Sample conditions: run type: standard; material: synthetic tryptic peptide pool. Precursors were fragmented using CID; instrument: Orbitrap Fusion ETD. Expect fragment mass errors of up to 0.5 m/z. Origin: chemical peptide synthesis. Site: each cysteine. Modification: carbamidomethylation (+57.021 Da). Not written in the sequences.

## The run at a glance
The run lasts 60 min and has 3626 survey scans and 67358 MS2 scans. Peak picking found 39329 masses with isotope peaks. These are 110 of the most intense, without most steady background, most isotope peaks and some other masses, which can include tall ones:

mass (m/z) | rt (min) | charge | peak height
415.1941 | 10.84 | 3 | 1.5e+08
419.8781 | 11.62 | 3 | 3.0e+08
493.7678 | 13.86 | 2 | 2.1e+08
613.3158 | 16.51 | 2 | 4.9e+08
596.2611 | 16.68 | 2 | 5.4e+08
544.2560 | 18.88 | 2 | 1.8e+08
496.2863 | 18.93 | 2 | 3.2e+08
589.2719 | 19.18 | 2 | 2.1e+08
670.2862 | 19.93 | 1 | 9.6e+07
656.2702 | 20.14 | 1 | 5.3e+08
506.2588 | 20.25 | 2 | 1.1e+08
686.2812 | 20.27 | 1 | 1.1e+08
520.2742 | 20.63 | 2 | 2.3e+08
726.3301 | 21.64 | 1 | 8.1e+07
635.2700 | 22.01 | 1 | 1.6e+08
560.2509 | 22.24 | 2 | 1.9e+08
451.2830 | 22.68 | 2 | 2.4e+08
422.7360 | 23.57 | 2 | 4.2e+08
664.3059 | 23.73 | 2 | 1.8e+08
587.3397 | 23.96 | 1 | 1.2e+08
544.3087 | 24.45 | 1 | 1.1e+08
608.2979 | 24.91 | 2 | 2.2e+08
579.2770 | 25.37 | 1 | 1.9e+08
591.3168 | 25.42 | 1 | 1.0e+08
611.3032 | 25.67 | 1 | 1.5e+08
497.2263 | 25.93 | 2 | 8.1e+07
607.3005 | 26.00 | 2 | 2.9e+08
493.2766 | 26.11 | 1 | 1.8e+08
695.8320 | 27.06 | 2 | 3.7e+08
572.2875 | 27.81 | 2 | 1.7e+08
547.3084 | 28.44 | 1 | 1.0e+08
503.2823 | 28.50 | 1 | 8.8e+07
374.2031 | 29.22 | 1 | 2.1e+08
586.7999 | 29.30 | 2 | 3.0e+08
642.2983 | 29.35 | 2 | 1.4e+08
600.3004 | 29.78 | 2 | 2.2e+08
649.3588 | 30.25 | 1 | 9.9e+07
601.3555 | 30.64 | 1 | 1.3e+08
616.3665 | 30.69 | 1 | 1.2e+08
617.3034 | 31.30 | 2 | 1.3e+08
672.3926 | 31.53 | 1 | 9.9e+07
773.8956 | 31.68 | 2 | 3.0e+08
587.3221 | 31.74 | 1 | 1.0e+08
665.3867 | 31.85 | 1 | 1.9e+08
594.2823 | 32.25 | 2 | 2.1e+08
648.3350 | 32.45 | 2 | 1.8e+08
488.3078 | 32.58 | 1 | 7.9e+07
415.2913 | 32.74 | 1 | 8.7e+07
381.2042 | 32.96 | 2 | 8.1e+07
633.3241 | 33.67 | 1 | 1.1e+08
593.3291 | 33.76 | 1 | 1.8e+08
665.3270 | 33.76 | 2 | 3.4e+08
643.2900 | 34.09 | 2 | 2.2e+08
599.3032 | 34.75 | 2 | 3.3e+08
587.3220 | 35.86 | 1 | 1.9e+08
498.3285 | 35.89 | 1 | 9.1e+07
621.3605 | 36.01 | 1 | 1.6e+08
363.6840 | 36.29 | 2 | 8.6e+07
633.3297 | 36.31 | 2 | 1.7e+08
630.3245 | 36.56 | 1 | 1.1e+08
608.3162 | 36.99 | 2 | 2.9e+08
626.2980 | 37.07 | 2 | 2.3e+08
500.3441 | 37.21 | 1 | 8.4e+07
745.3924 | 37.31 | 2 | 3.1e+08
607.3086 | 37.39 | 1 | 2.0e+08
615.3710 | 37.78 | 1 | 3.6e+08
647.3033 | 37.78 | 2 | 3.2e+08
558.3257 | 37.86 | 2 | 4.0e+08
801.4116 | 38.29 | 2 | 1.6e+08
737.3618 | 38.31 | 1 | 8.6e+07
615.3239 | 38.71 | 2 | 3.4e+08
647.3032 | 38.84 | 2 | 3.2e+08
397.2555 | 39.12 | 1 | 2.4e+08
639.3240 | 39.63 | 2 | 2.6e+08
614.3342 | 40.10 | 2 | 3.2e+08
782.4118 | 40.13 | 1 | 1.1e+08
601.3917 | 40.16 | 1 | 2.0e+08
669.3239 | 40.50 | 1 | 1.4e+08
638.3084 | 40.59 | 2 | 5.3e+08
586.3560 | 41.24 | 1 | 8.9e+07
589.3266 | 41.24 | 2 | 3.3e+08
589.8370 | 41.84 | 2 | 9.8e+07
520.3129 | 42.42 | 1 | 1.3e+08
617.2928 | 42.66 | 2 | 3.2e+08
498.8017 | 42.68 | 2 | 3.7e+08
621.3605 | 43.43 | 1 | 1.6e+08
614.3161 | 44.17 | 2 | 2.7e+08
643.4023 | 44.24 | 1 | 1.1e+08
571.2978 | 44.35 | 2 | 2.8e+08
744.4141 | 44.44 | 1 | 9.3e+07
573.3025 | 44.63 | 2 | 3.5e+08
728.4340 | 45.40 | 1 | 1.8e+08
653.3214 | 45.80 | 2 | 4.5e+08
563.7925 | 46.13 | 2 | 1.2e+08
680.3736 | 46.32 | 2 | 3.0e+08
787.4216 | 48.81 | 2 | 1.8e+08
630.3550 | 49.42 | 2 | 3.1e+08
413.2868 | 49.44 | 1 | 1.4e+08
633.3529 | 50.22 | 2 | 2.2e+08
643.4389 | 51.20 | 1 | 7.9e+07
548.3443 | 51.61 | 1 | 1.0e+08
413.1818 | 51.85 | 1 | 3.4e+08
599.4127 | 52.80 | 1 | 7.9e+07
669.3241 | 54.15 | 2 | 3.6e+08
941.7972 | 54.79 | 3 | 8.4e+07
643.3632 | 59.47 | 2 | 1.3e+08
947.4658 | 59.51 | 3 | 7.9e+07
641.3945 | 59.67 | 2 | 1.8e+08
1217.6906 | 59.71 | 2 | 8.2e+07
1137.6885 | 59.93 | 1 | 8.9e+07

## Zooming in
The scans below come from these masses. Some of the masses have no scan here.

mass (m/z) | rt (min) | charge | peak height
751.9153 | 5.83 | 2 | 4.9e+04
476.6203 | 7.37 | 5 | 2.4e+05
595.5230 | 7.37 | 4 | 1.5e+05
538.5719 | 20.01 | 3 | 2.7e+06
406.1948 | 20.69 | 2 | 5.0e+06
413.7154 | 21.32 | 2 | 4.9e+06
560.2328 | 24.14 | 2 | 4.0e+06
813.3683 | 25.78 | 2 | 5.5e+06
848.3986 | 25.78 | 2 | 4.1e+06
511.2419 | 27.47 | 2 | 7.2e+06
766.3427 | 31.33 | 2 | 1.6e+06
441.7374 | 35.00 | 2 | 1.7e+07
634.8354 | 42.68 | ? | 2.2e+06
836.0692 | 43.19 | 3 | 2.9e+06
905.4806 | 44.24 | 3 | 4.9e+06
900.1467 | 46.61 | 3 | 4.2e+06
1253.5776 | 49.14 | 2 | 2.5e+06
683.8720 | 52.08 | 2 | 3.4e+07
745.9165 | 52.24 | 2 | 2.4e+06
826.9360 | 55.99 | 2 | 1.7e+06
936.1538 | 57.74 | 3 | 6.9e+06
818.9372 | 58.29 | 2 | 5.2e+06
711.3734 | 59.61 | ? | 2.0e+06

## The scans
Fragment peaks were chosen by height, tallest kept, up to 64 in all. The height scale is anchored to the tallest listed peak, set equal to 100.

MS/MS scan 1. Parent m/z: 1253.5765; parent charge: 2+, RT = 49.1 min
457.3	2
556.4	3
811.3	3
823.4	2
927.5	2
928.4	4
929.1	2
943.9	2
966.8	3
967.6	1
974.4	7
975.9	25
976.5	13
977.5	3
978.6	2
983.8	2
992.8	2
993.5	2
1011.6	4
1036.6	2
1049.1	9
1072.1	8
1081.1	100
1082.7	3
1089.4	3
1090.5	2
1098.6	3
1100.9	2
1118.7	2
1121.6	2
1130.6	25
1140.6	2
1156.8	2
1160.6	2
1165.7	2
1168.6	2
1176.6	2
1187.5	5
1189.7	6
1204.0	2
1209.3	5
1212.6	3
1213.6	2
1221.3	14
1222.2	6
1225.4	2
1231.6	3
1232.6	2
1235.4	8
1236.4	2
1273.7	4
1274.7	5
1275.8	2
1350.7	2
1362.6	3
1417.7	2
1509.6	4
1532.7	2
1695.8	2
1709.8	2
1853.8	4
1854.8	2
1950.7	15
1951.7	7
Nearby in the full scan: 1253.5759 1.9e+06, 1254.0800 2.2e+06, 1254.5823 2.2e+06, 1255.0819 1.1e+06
Peaks accounted for:
  556.4 b5
  811.3 y7
  974.4 y8
  975.9 y17++
  1072.1 y19-H2O++
  1081.1 y19++
  1089.4 y9
  1090.5 y9 isotope
  1130.6 y20++
  1204.0 y21++
  1231.6 y10-H2O
  1232.6 y10-H2O isotope
  1362.6 y11
  1417.7 b13
  1509.6 y12
  1532.7 b14
  1695.8 b15
  1709.8 y14
  1853.8 y16
  1854.8 y16 isotope
  1950.7 y17
  1951.7 y17 isotope
Ranked matches:
- VFVPLPGSTVM[Oxidation]LCDYKFDDESA, confident, 99%

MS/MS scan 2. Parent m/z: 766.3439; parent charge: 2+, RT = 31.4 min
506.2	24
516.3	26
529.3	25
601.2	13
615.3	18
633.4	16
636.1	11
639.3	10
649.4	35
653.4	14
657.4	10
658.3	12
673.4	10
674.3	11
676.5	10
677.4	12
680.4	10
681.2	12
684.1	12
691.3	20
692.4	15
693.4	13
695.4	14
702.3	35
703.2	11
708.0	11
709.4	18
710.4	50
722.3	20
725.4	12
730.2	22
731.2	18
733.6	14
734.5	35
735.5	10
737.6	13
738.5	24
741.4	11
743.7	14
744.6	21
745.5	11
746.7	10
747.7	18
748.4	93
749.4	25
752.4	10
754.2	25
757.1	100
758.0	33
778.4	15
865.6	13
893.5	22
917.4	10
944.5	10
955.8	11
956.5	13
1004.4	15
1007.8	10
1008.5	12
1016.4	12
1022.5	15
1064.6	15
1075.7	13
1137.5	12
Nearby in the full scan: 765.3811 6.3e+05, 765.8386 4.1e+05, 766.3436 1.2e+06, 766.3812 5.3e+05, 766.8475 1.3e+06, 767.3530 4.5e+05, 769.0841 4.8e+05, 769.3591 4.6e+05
Peaks accounted for:
  516.3 y5
  615.3 y6
  639.3 b5
  649.4 y11++
  754.2 b6
  757.1 precursor-H2O++
  778.4 y7
  893.5 y8
  1016.4 b8
  1022.5 y9
  1137.5 y10
Ranked matches:
- FSCDEDYVLQGAK, confident, 99%

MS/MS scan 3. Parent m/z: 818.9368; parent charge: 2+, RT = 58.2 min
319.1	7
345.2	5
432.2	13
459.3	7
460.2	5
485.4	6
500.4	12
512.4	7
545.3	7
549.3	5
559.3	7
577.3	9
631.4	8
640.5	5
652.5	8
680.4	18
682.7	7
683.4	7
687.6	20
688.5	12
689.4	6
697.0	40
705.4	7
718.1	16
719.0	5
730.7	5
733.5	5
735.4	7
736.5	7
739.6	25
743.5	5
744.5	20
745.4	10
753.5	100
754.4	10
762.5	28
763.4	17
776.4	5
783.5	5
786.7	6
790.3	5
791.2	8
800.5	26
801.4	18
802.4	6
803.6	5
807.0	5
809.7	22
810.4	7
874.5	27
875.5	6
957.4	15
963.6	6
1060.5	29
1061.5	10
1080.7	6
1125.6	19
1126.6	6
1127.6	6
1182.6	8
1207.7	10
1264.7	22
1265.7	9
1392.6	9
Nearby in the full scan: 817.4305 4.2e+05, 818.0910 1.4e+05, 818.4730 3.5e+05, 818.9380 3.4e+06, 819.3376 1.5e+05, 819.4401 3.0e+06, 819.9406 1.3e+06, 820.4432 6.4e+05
Peaks accounted for:
  345.2 a4
  512.4 y5
  549.3 a6
  559.3 b6-H2O
  577.3 b6
  680.4 y7
  697.0 b14++
  718.1 y14++
  735.4 a7
  753.5 y15++ or b15++
  874.5 y9
  875.5 y9 isotope
  957.4 b9
  1060.5 y10
  1061.5 y10 isotope
  1125.6 b11
  1126.6 b11 isotope
  1182.6 b12
  1207.7 y11
  1264.7 y12
  1265.7 y12 isotope
  1392.6 b14
Ranked matches:
- MAGLGFWGHPAGPLLL, confident, 98%

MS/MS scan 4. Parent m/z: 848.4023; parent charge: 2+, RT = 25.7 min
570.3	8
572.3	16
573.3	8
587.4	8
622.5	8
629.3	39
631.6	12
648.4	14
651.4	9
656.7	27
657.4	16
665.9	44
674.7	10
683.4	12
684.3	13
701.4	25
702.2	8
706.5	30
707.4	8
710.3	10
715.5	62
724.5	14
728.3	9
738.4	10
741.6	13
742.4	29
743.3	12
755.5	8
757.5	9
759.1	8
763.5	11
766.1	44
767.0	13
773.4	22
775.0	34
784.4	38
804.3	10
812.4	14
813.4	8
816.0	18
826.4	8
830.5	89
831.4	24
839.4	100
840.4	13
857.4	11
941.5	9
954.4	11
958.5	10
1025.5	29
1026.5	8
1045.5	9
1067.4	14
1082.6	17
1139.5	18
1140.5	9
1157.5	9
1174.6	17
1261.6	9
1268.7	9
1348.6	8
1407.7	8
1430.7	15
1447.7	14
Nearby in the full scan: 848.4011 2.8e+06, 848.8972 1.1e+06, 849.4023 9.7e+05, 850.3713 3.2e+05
Peaks accounted for:
  587.4 a5
  651.4 y6
  710.3 b6-H2O
  728.3 b6
  738.4 y7
  775.0 b14++
  784.4 y14++
  857.4 b7
  941.5 b8-NH3
  958.5 b8
  1045.5 b9
  1157.5 b10-NH3
  1174.6 b10
  1261.6 b11
  1348.6 b12
  1430.7 b13-NH3
  1447.7 b13
Ranked matches:
- QGICRLETSESSVTE, fairly confident, 90%

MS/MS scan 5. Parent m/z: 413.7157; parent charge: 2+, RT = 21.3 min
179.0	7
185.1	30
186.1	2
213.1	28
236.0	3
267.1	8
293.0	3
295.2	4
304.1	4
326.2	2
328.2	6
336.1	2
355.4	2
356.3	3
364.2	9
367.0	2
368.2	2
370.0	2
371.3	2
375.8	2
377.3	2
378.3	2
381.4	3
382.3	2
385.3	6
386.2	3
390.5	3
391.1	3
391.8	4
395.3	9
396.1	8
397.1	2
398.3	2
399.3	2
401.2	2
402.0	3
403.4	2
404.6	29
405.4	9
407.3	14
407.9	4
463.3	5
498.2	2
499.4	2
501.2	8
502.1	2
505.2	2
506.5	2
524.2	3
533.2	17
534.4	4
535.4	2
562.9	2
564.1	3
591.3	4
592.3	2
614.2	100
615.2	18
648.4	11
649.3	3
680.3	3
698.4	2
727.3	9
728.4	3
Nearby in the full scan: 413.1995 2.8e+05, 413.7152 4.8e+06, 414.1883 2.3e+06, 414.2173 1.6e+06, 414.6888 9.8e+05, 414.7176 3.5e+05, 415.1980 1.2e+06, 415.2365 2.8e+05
Peaks accounted for:
  179.0 y1
  185.1 a2
  213.1 b2
  236.0 y2
  293.0 y3
  326.2 b3
  364.2 y4 or y7++
  404.6 precursor-H2O++
  463.3 b4
  501.2 y5
  502.1 y5 isotope
  534.4 b5
  535.4 b5 isotope
  591.3 b6
  592.3 b6 isotope
  614.2 y6
  615.2 y6 isotope
  648.4 b7
  649.3 b7 isotope
  727.3 y7
  728.4 y7 isotope
Ranked matches:
- VLIHAGGC, confident, 99%

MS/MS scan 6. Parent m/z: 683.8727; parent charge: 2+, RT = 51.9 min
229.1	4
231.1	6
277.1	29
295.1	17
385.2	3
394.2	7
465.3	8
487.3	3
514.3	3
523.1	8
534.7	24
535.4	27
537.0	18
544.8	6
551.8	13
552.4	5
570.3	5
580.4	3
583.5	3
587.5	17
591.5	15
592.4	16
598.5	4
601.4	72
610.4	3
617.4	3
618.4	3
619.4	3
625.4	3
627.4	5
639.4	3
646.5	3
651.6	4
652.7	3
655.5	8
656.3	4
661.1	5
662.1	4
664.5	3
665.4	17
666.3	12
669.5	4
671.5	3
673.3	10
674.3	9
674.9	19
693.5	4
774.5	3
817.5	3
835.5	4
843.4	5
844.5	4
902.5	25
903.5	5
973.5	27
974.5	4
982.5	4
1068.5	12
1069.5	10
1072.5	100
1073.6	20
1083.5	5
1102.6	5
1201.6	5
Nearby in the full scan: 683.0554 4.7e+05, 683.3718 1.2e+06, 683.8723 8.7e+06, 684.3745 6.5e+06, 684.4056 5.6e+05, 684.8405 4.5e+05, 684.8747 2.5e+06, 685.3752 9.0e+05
Peaks accounted for:
  277.1 y2-H2O
  295.1 y2
  385.2 b4
  394.2 y3
  465.3 y4
  514.3 b5-H2O
  537.0 b10++
  601.4 b11++
  655.5 y11++
  674.9 precursor-H2O++
  835.5 y7
  902.5 b8
  903.5 b8 isotope
  973.5 b9
  974.5 b9 isotope
  982.5 y8
  1072.5 b10
  1073.6 b10 isotope
  1083.5 y9
  1201.6 b11
Ranked matches:
- GLLTFRDVAVEF, confident, 99%

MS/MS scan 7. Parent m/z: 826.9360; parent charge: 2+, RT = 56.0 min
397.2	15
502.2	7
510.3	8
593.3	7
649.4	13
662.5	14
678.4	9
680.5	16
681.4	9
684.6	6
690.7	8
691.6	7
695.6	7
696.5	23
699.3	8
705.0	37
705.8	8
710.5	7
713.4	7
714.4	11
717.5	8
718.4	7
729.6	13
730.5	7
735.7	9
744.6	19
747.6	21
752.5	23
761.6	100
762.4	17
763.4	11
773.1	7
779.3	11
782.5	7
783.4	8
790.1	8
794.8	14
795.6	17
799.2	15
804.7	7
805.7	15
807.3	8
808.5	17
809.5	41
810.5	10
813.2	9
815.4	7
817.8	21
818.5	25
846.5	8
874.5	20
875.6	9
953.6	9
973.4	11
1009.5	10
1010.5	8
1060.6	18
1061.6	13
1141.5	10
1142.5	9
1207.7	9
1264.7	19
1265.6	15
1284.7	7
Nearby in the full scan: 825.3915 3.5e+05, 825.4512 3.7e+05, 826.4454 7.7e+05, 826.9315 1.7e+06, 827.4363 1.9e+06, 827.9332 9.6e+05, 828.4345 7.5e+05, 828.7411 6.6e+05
Compared with scan 3, this peptide measures about 16.00 Da heavier. Recurring here: that scan's y7, y9, y10, y11 and y12. Moved by the same mass, divided by the ion's charge: that scan's b6 to 593.3, b9 to 973.4, b11 to 1141.5, b14++ to 705.0.
Peaks accounted for:
  593.3 b6
  662.5 y7-H2O
  680.5 y7
  681.4 y7 isotope
  705.0 b14++
  761.6 b15++
  779.3 b7
  817.8 precursor-H2O++
  874.5 y9
  875.6 y9 isotope
  973.4 b9
  1060.6 y10
  1061.6 y10 isotope
  1141.5 b11
  1142.5 b11 isotope
  1207.7 y11
  1264.7 y12
  1265.6 y12 isotope
Ranked matches:
- M[Oxidation]AGLGFWGHPAGPLLL, confident, 99%

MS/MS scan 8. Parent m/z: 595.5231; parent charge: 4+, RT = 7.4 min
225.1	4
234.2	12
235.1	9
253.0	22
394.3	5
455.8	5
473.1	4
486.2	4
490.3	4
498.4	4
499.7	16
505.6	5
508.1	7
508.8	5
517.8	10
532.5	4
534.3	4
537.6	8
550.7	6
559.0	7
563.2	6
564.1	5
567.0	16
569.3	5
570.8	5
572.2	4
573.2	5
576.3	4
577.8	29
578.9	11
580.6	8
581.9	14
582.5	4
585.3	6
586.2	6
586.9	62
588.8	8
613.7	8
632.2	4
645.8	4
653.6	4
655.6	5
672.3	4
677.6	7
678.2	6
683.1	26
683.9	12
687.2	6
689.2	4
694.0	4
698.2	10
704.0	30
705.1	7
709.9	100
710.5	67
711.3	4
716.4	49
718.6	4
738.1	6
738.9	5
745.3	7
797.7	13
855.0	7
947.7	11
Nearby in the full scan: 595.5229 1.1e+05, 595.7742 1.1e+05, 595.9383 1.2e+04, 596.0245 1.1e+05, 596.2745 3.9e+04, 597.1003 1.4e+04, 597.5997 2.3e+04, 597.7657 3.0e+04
Peaks accounted for:
  225.1 a2
  234.2 y2
  253.0 b2
  534.3 b5
  585.3 b11++
  586.9 y5
  683.1 y12++
  716.4 b19+++
  797.7 y14++
  855.0 y15++
Ranked matches:
- DHPPSHDTQPGEHQKTHTDSK, confident, 99%

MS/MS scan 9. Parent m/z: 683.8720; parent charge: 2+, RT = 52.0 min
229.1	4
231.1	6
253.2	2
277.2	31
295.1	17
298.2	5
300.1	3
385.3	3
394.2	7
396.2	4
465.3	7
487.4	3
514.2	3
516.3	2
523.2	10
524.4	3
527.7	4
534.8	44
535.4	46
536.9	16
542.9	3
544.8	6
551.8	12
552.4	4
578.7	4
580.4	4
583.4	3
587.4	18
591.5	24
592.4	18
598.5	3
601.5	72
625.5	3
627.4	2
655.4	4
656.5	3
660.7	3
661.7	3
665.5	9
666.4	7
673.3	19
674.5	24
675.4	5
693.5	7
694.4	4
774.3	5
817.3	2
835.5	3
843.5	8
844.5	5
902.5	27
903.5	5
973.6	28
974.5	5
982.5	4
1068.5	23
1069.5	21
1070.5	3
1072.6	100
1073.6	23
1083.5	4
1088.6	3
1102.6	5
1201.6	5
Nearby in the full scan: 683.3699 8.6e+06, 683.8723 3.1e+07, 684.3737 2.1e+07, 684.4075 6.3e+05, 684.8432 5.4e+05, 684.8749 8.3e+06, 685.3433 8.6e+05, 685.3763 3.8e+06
The same precursor as scan 6 and at about the same time. Shared peaks include scan 6's b11++, y2, y3, y4, y7, y8, y9 and y11++.
Peaks accounted for:
  277.2 y2-H2O
  295.1 y2
  385.3 b4
  394.2 y3
  465.3 y4
  514.2 b5-H2O
  536.9 b10++
  601.5 b11++
  655.4 y11++
  835.5 y7
  902.5 b8
  903.5 b8 isotope
  973.6 b9
  974.5 b9 isotope
  982.5 y8
  1072.6 b10
  1073.6 b10 isotope
  1083.5 y9
  1201.6 b11
Ranked matches:
- GLLTFRDVAVEF, confident, 99%

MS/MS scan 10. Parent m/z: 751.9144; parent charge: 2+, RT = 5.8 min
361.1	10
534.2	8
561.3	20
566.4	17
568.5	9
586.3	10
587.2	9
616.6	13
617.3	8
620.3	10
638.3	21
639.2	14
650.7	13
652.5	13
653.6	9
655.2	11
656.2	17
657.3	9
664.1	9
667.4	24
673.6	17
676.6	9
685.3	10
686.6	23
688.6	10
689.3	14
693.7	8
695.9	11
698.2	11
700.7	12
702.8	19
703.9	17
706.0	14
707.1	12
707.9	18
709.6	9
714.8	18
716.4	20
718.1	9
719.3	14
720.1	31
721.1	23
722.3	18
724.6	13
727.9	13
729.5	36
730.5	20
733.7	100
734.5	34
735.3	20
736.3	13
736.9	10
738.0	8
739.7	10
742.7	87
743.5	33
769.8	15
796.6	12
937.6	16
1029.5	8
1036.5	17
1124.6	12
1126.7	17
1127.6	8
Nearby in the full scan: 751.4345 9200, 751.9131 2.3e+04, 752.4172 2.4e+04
Peaks accounted for: -
Ranked matches: no reliable match

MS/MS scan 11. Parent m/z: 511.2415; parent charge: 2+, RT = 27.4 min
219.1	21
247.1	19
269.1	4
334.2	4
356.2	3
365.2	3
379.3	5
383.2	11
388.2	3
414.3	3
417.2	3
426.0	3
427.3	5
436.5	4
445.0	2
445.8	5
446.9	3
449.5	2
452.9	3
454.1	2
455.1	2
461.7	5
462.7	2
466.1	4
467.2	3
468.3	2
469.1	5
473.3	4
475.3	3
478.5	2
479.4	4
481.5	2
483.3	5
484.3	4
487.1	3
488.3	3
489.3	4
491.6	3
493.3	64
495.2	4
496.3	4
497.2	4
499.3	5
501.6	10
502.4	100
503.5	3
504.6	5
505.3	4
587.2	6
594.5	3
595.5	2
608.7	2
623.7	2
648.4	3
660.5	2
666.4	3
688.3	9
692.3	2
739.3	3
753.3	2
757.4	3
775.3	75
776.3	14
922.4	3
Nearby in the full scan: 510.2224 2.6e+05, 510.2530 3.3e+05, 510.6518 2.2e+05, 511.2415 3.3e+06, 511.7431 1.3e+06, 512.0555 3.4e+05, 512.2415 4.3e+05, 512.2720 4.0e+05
Peaks accounted for:
  219.1 a2
  247.1 b2
  269.1 y2
  334.2 b3
  356.2 y3
  417.2 b4-H2O
  427.3 y4
  502.4 precursor-H2O++
  587.2 y5
  648.4 b6-H2O
  666.4 b6
  688.3 y6
  753.3 b7
  757.4 y7-H2O
  775.3 y7
  776.3 y7 isotope
  922.4 y8
Ranked matches:
- VFSTCASHL, fairly confident, 90%

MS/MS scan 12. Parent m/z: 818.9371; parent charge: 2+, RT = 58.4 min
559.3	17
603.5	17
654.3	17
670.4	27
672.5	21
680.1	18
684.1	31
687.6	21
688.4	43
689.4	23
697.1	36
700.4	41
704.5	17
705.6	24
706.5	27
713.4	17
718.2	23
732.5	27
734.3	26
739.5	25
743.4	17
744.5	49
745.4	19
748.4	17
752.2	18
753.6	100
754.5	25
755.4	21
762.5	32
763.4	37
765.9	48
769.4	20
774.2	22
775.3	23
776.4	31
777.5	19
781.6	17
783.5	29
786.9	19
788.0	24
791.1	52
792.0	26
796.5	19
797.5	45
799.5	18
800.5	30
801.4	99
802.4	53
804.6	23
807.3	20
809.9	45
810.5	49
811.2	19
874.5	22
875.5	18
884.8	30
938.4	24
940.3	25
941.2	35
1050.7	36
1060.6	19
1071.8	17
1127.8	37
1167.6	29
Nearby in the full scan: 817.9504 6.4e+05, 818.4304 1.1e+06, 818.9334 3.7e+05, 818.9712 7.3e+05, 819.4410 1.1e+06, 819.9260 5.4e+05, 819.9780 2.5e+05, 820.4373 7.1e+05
Against scan 7, the neutral mass is about 16.00 Da lighter. Recurring here: that scan's y9 and y10. Moved by the same mass: that scan's b7 to 763.4.
Peaks accounted for:
  559.3 b6-H2O
  753.6 y15++ or b15++
  763.4 b7
  809.9 precursor-H2O++
  874.5 y9
  1060.6 y10
Ranked matches:
- MAGLGFWGHPAGPLLL, leaning, 75%
- none of these, doubtful, 25%

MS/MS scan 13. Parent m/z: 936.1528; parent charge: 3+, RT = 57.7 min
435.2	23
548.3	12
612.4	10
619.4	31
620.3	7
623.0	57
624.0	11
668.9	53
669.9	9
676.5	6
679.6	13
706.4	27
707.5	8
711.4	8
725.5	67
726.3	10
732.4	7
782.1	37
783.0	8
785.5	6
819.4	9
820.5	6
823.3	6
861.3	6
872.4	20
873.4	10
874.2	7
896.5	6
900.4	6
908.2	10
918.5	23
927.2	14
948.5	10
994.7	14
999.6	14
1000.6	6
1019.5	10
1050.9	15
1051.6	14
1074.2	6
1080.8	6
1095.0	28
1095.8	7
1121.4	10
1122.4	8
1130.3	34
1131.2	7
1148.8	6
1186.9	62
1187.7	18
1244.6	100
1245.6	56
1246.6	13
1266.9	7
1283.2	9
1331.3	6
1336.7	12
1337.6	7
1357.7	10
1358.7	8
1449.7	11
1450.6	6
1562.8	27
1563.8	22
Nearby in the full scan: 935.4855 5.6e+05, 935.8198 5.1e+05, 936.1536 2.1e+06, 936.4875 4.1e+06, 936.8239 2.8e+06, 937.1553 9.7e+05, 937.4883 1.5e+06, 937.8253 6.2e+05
Peaks accounted for:
  435.2 y3
  548.3 y4
  619.4 y5
  620.3 y5 isotope
  623.0 y11++
  668.9 b12++
  679.6 y12++
  706.4 y6
  707.5 y6 isotope
  725.5 b13++
  782.1 b14++
  785.5 y14++
  819.4 y7
  820.5 y7 isotope
  896.5 b8
  948.5 y8
  994.7 b18++
  1019.5 y9
  1050.9 b19++
  1095.0 b20++
  1130.3 b21++
  1186.9 b22++
  1244.6 y11
  1245.6 y11 isotope
  1266.9 b23++
  1283.2 y22++
  1336.7 b12
  1337.6 b12 isotope
  1357.7 y12
  1358.7 y12 isotope
  1449.7 b13
  1450.6 b13 isotope
  1562.8 b14
  1563.8 b14 isotope
Ranked matches:
- IAGDHSEWLIDVLLPQAEISAICQK, confident, 99%

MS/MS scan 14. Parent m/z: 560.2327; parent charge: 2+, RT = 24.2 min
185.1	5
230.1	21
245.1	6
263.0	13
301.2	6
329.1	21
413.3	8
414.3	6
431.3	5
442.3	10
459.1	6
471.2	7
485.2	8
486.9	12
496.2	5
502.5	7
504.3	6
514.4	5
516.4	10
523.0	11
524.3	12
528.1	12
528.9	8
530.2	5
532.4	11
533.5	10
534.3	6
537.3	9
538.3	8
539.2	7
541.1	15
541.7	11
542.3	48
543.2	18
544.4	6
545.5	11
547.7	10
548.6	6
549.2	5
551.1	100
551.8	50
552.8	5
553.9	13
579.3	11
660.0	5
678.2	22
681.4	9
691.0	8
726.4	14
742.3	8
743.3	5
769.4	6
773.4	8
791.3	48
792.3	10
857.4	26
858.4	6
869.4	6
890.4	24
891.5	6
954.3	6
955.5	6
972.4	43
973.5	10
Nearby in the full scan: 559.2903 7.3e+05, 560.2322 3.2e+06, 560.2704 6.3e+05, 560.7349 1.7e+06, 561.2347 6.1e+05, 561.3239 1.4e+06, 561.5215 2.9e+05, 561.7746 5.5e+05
Peaks accounted for:
  230.1 b2
  245.1 y2-H2O
  263.0 y2
  301.2 a3
  329.1 b3
  442.3 b4
  486.9 b8++
  541.1 y4
  551.1 precursor-H2O++
  579.3 b5
  678.2 y5
  742.3 b6
  791.3 y6
  792.3 y6 isotope
  857.4 b7
  858.4 b7 isotope
  890.4 y7
  891.5 y7 isotope
  954.3 b8-H2O
  972.4 b8
  973.5 b8 isotope
Ranked matches:
- DNVIHYDDE, confident, 99%

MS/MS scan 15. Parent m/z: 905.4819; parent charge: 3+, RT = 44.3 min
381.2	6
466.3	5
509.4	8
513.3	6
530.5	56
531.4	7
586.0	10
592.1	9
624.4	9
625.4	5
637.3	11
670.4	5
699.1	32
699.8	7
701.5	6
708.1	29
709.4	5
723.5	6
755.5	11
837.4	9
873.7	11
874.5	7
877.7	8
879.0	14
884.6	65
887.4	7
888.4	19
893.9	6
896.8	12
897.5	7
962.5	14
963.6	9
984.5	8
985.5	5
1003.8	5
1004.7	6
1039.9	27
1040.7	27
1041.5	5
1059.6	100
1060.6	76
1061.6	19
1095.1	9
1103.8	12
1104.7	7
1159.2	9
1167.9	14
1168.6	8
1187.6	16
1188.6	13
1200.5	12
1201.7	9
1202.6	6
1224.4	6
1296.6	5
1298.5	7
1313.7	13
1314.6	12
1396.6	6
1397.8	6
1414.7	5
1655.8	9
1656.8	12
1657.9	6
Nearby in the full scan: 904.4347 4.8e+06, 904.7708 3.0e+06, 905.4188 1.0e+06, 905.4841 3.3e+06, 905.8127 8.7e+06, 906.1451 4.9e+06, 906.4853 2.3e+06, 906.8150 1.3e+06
Peaks accounted for:
  381.2 b4
  509.4 b5
  530.5 y10++
  624.4 y5
  637.3 b6
  699.1 b13-H2O++
  701.5 y13++
  708.1 b13++
  723.5 y6
  755.5 b14-H2O++
  837.4 b8
  962.5 y9
  963.6 y9 isotope
  984.5 b9
  985.5 b9 isotope
  1039.9 y19++
  1059.6 y10
  1060.6 y10 isotope
  1103.8 y20++
  1167.9 y21++
  1187.6 y11
  1188.6 y11 isotope
  1200.5 b11
  1201.7 b11 isotope
  1224.4 y22++
  1296.6 b12-NH3
  1313.7 b12
  1314.6 b12 isotope
  1396.6 b13-H2O
  1414.7 b13
  1655.8 b15
Ranked matches:
- PGLLQQAEM[Oxidation]SEITLQPPAAVSFSRK, confident, 99%

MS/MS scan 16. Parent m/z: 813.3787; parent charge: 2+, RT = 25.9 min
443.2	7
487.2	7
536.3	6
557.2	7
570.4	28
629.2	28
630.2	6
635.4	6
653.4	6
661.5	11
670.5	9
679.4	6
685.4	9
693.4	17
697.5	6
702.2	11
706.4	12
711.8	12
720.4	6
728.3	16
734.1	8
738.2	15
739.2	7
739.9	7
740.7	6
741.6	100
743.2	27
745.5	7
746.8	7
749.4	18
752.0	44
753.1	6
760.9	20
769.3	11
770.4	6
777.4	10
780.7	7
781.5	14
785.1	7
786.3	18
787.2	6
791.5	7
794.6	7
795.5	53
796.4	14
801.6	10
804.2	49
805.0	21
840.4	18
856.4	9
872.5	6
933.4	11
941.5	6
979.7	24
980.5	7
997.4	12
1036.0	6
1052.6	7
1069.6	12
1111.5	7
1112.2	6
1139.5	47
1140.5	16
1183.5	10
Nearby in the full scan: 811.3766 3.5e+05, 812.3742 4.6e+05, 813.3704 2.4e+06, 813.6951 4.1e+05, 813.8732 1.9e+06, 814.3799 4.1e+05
Peaks accounted for:
  443.2 y4
  557.2 y5
  685.4 y6
  693.4 b7
  706.4 y13++
  769.3 y7-NH3
  770.4 y7-NH3 isotope
  786.3 y7
  787.2 y7 isotope
  804.2 precursor-H2O++
  840.4 b8
  933.4 y8
  941.5 b9
  1052.6 b10-NH3
  1069.6 b10
  1183.5 b11
Ranked matches:
- TIGHGQVFTQNSSYS, confident, 99%

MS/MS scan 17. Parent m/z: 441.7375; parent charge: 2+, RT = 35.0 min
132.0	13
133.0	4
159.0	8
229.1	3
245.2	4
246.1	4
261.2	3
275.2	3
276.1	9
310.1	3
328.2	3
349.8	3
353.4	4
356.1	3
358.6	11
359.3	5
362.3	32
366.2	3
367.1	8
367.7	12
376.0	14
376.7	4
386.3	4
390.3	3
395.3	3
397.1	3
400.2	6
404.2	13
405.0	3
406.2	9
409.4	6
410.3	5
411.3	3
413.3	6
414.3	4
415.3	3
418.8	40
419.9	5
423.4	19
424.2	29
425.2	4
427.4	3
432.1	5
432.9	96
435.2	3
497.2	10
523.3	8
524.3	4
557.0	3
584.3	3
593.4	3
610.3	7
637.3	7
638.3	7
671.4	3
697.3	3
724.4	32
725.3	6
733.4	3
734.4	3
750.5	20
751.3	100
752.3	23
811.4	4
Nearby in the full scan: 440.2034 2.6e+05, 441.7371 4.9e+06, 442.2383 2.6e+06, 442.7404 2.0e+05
Peaks accounted for:
  132.0 y1
  159.0 b2
  386.3 b4
  406.2 y7++
  432.9 precursor-H2O++
  497.2 y4
  523.3 b5
  524.3 b5 isotope
  638.3 b6
  724.4 y6
  725.3 y6 isotope
  733.4 b7-H2O
  751.3 b7
  752.3 b7 isotope
  811.4 y7
Ranked matches:
- ASNLHDLL, confident, 99%

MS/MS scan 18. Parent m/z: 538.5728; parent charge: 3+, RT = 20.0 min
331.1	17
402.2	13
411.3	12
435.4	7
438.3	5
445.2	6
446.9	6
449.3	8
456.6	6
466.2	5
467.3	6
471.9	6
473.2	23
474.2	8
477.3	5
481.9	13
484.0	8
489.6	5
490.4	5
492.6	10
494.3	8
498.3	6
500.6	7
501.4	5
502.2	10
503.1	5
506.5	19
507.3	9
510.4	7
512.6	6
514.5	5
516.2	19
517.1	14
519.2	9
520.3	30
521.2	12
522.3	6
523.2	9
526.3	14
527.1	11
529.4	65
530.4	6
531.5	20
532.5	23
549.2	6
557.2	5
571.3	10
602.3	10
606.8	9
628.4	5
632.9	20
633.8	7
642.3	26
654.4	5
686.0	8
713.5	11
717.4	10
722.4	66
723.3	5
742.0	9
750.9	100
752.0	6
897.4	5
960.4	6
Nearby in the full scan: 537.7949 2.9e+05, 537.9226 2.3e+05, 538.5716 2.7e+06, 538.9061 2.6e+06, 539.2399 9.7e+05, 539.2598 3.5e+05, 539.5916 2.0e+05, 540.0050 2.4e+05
Peaks accounted for:
  331.1 b3 or y3
  402.2 y4
  449.3 b8++
  473.2 y5
  474.2 y5 isotope
  532.5 precursor-H2O+++
  549.2 y11++
  571.3 b10++
  602.3 y6
  606.8 b11++
  642.3 y12++ or b12++
  654.4 b5
  713.5 y13-H2O++
  717.4 y7
  722.4 y13++
  750.9 y14++
  897.4 b8
  960.4 y10
Ranked matches:
- LGCWHGGEDEAAPSK, confident, 99%

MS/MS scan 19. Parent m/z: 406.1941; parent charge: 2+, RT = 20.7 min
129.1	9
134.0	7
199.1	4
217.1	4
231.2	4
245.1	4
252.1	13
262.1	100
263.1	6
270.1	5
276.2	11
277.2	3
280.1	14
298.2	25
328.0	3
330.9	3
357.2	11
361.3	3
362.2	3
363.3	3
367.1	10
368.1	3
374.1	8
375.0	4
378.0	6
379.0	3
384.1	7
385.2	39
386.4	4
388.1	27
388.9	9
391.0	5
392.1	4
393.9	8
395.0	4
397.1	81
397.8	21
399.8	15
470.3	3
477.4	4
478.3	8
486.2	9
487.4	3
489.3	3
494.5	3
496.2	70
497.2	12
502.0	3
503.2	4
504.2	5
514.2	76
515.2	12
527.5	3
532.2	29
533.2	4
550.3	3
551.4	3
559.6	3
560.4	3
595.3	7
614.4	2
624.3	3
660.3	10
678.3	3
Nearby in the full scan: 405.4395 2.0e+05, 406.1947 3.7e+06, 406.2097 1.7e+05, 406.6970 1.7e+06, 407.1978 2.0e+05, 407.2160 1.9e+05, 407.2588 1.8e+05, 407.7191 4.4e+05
Peaks accounted for:
  134.0 y1
  199.1 b2-H2O
  217.1 b2
  245.1 y2-NH3
  262.1 y2
  298.2 b3-H2O or y5++
  385.2 b4-H2O
  386.4 b4-H2O isotope
  397.1 precursor-H2O++
  478.3 y4-H2O
  496.2 y4
  497.2 y4 isotope
  532.2 b5-H2O
  533.2 b5-H2O isotope
  550.3 b5
  595.3 y5
  660.3 b6-H2O
  678.3 b6
Ranked matches:
- ESVSFKD, confident, 98%

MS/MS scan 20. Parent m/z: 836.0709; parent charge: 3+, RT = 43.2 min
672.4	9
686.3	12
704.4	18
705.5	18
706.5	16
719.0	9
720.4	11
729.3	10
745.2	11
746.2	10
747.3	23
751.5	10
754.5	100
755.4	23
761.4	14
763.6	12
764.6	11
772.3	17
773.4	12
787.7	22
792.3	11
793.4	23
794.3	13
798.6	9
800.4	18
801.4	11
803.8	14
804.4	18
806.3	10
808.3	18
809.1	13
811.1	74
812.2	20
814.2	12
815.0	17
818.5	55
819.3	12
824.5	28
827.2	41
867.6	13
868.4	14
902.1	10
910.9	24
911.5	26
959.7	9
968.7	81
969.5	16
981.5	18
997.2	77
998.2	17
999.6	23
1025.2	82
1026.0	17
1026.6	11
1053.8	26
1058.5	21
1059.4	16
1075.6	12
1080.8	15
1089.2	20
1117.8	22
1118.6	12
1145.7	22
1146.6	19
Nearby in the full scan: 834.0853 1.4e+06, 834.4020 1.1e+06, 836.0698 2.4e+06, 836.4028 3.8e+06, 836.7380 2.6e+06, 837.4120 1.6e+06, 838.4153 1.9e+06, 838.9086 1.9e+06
Peaks accounted for:
  686.3 b8 or y6-H2O
  704.4 y6
  754.5 y13++
  811.1 y14++
  867.6 y15++
  902.1 b18++ or y16-H2O++
  968.7 y17++
  999.6 b11
  1025.2 y18++
  1058.5 y9
  1059.4 y9 isotope
  1089.2 y19++
  1117.8 y20++
Ranked matches:
- AGSGGQLDSILPHQSPAWGPWGCK, confident, 99%

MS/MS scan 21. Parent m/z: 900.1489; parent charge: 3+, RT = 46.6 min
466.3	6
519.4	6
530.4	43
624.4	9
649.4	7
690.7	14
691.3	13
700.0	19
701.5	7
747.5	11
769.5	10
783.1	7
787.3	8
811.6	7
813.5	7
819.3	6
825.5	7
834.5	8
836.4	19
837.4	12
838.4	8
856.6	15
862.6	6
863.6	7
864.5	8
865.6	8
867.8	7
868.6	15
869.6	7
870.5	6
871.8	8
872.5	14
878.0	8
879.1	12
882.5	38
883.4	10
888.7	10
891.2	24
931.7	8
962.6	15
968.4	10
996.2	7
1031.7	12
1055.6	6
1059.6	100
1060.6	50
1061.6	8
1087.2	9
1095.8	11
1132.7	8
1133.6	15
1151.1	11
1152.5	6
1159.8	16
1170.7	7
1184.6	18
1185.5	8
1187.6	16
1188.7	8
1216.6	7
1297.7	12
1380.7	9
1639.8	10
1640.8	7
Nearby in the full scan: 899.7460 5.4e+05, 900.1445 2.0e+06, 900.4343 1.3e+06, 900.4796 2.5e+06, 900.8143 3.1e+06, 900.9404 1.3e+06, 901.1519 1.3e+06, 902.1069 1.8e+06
Against scan 15, this peptide measures about 16.00 Da lighter. Shared peaks include scan 15's y5, y9, y10, y10++, y11 and y13++. Shifted by that mass, divided by the ion's charge: scan 15's b9 to 968.4, b11 to 1184.6, b12 to 1297.7, b13++ to 700.0, b15 to 1639.8.
Peaks accounted for:
  519.4 y4-H2O
  530.4 y10++
  624.4 y5
  649.4 b12++
  700.0 b13++
  701.5 y13++
  747.5 b14-H2O++
  811.6 b15-H2O++
  813.5 y15-H2O++
  865.6 y8
  867.8 y24+++
  931.7 y17++
  962.6 y9
  968.4 b9
  996.2 y18++
  1031.7 y19++
  1055.6 b10
  1059.6 y10
  1060.6 y10 isotope
  1095.8 y20++
  1159.8 y21++
  1170.7 y11-NH3
  1184.6 b11
  1185.5 b11 isotope
  1187.6 y11
  1188.7 y11 isotope
  1297.7 b12
  1380.7 b13-H2O
  1639.8 b15
  1640.8 b15 isotope
Ranked matches:
- PGLLQQAEMSEITLQPPAAVSFSRK, confident, 99%

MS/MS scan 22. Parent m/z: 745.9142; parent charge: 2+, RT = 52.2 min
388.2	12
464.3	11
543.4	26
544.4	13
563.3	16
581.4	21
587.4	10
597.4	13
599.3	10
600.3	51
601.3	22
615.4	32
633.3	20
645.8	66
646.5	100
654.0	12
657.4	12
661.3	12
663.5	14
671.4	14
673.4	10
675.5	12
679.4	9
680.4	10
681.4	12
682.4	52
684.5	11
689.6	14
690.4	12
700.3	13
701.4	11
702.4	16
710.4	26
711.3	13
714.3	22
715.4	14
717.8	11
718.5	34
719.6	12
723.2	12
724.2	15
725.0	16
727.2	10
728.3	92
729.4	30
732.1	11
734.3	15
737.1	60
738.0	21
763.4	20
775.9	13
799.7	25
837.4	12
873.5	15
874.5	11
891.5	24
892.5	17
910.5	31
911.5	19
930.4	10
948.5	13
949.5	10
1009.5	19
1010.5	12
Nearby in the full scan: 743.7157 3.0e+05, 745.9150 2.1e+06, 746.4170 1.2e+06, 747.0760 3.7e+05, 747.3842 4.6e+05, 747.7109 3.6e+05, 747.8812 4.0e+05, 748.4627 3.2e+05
Peaks accounted for:
  464.3 b5-H2O
  543.4 y5
  563.3 b6-H2O
  581.4 b6
  597.4 y11++
  600.3 y6
  601.3 y6 isotope
  645.8 y12++
  702.4 y13++
  728.3 b7
  729.4 b7 isotope
  737.1 precursor-H2O++
  763.4 y7
  873.5 b8-H2O
  891.5 b8
  910.5 y8
  911.5 y8 isotope
  948.5 b9
  949.5 b9 isotope
  1009.5 y9
  1010.5 y9 isotope
Ranked matches:
- SLPLAVFYGPLDAK, confident, 99%

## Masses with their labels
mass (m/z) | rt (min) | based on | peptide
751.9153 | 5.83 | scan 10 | unassigned
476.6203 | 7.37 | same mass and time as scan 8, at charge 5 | DHPPSHDTQPGEHQKTHTDSK
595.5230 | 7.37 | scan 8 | DHPPSHDTQPGEHQKTHTDSK
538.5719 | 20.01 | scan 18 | LGCWHGGEDEAAPSK
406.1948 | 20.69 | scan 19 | ESVSFKD
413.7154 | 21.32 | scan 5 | VLIHAGGC
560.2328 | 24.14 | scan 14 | DNVIHYDDE
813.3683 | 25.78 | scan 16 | TIGHGQVFTQNSSYS
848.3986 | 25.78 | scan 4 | QGICRLETSESSVTE
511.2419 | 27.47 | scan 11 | VFSTCASHL
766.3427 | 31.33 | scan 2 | FSCDEDYVLQGAK
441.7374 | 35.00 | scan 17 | ASNLHDLL
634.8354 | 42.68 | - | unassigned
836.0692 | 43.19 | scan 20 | AGSGGQLDSILPHQSPAWGPWGCK
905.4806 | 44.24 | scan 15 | PGLLQQAEM[Oxidation]SEITLQPPAAVSFSRK
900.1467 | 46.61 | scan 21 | PGLLQQAEMSEITLQPPAAVSFSRK
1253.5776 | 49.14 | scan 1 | VFVPLPGSTVM[Oxidation]LCDYKFDDESA
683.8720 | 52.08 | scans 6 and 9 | GLLTFRDVAVEF
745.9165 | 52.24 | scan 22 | SLPLAVFYGPLDAK
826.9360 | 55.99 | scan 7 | M[Oxidation]AGLGFWGHPAGPLLL
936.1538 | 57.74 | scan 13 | IAGDHSEWLIDVLLPQAEISAICQK
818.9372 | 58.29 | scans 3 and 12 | MAGLGFWGHPAGPLLL
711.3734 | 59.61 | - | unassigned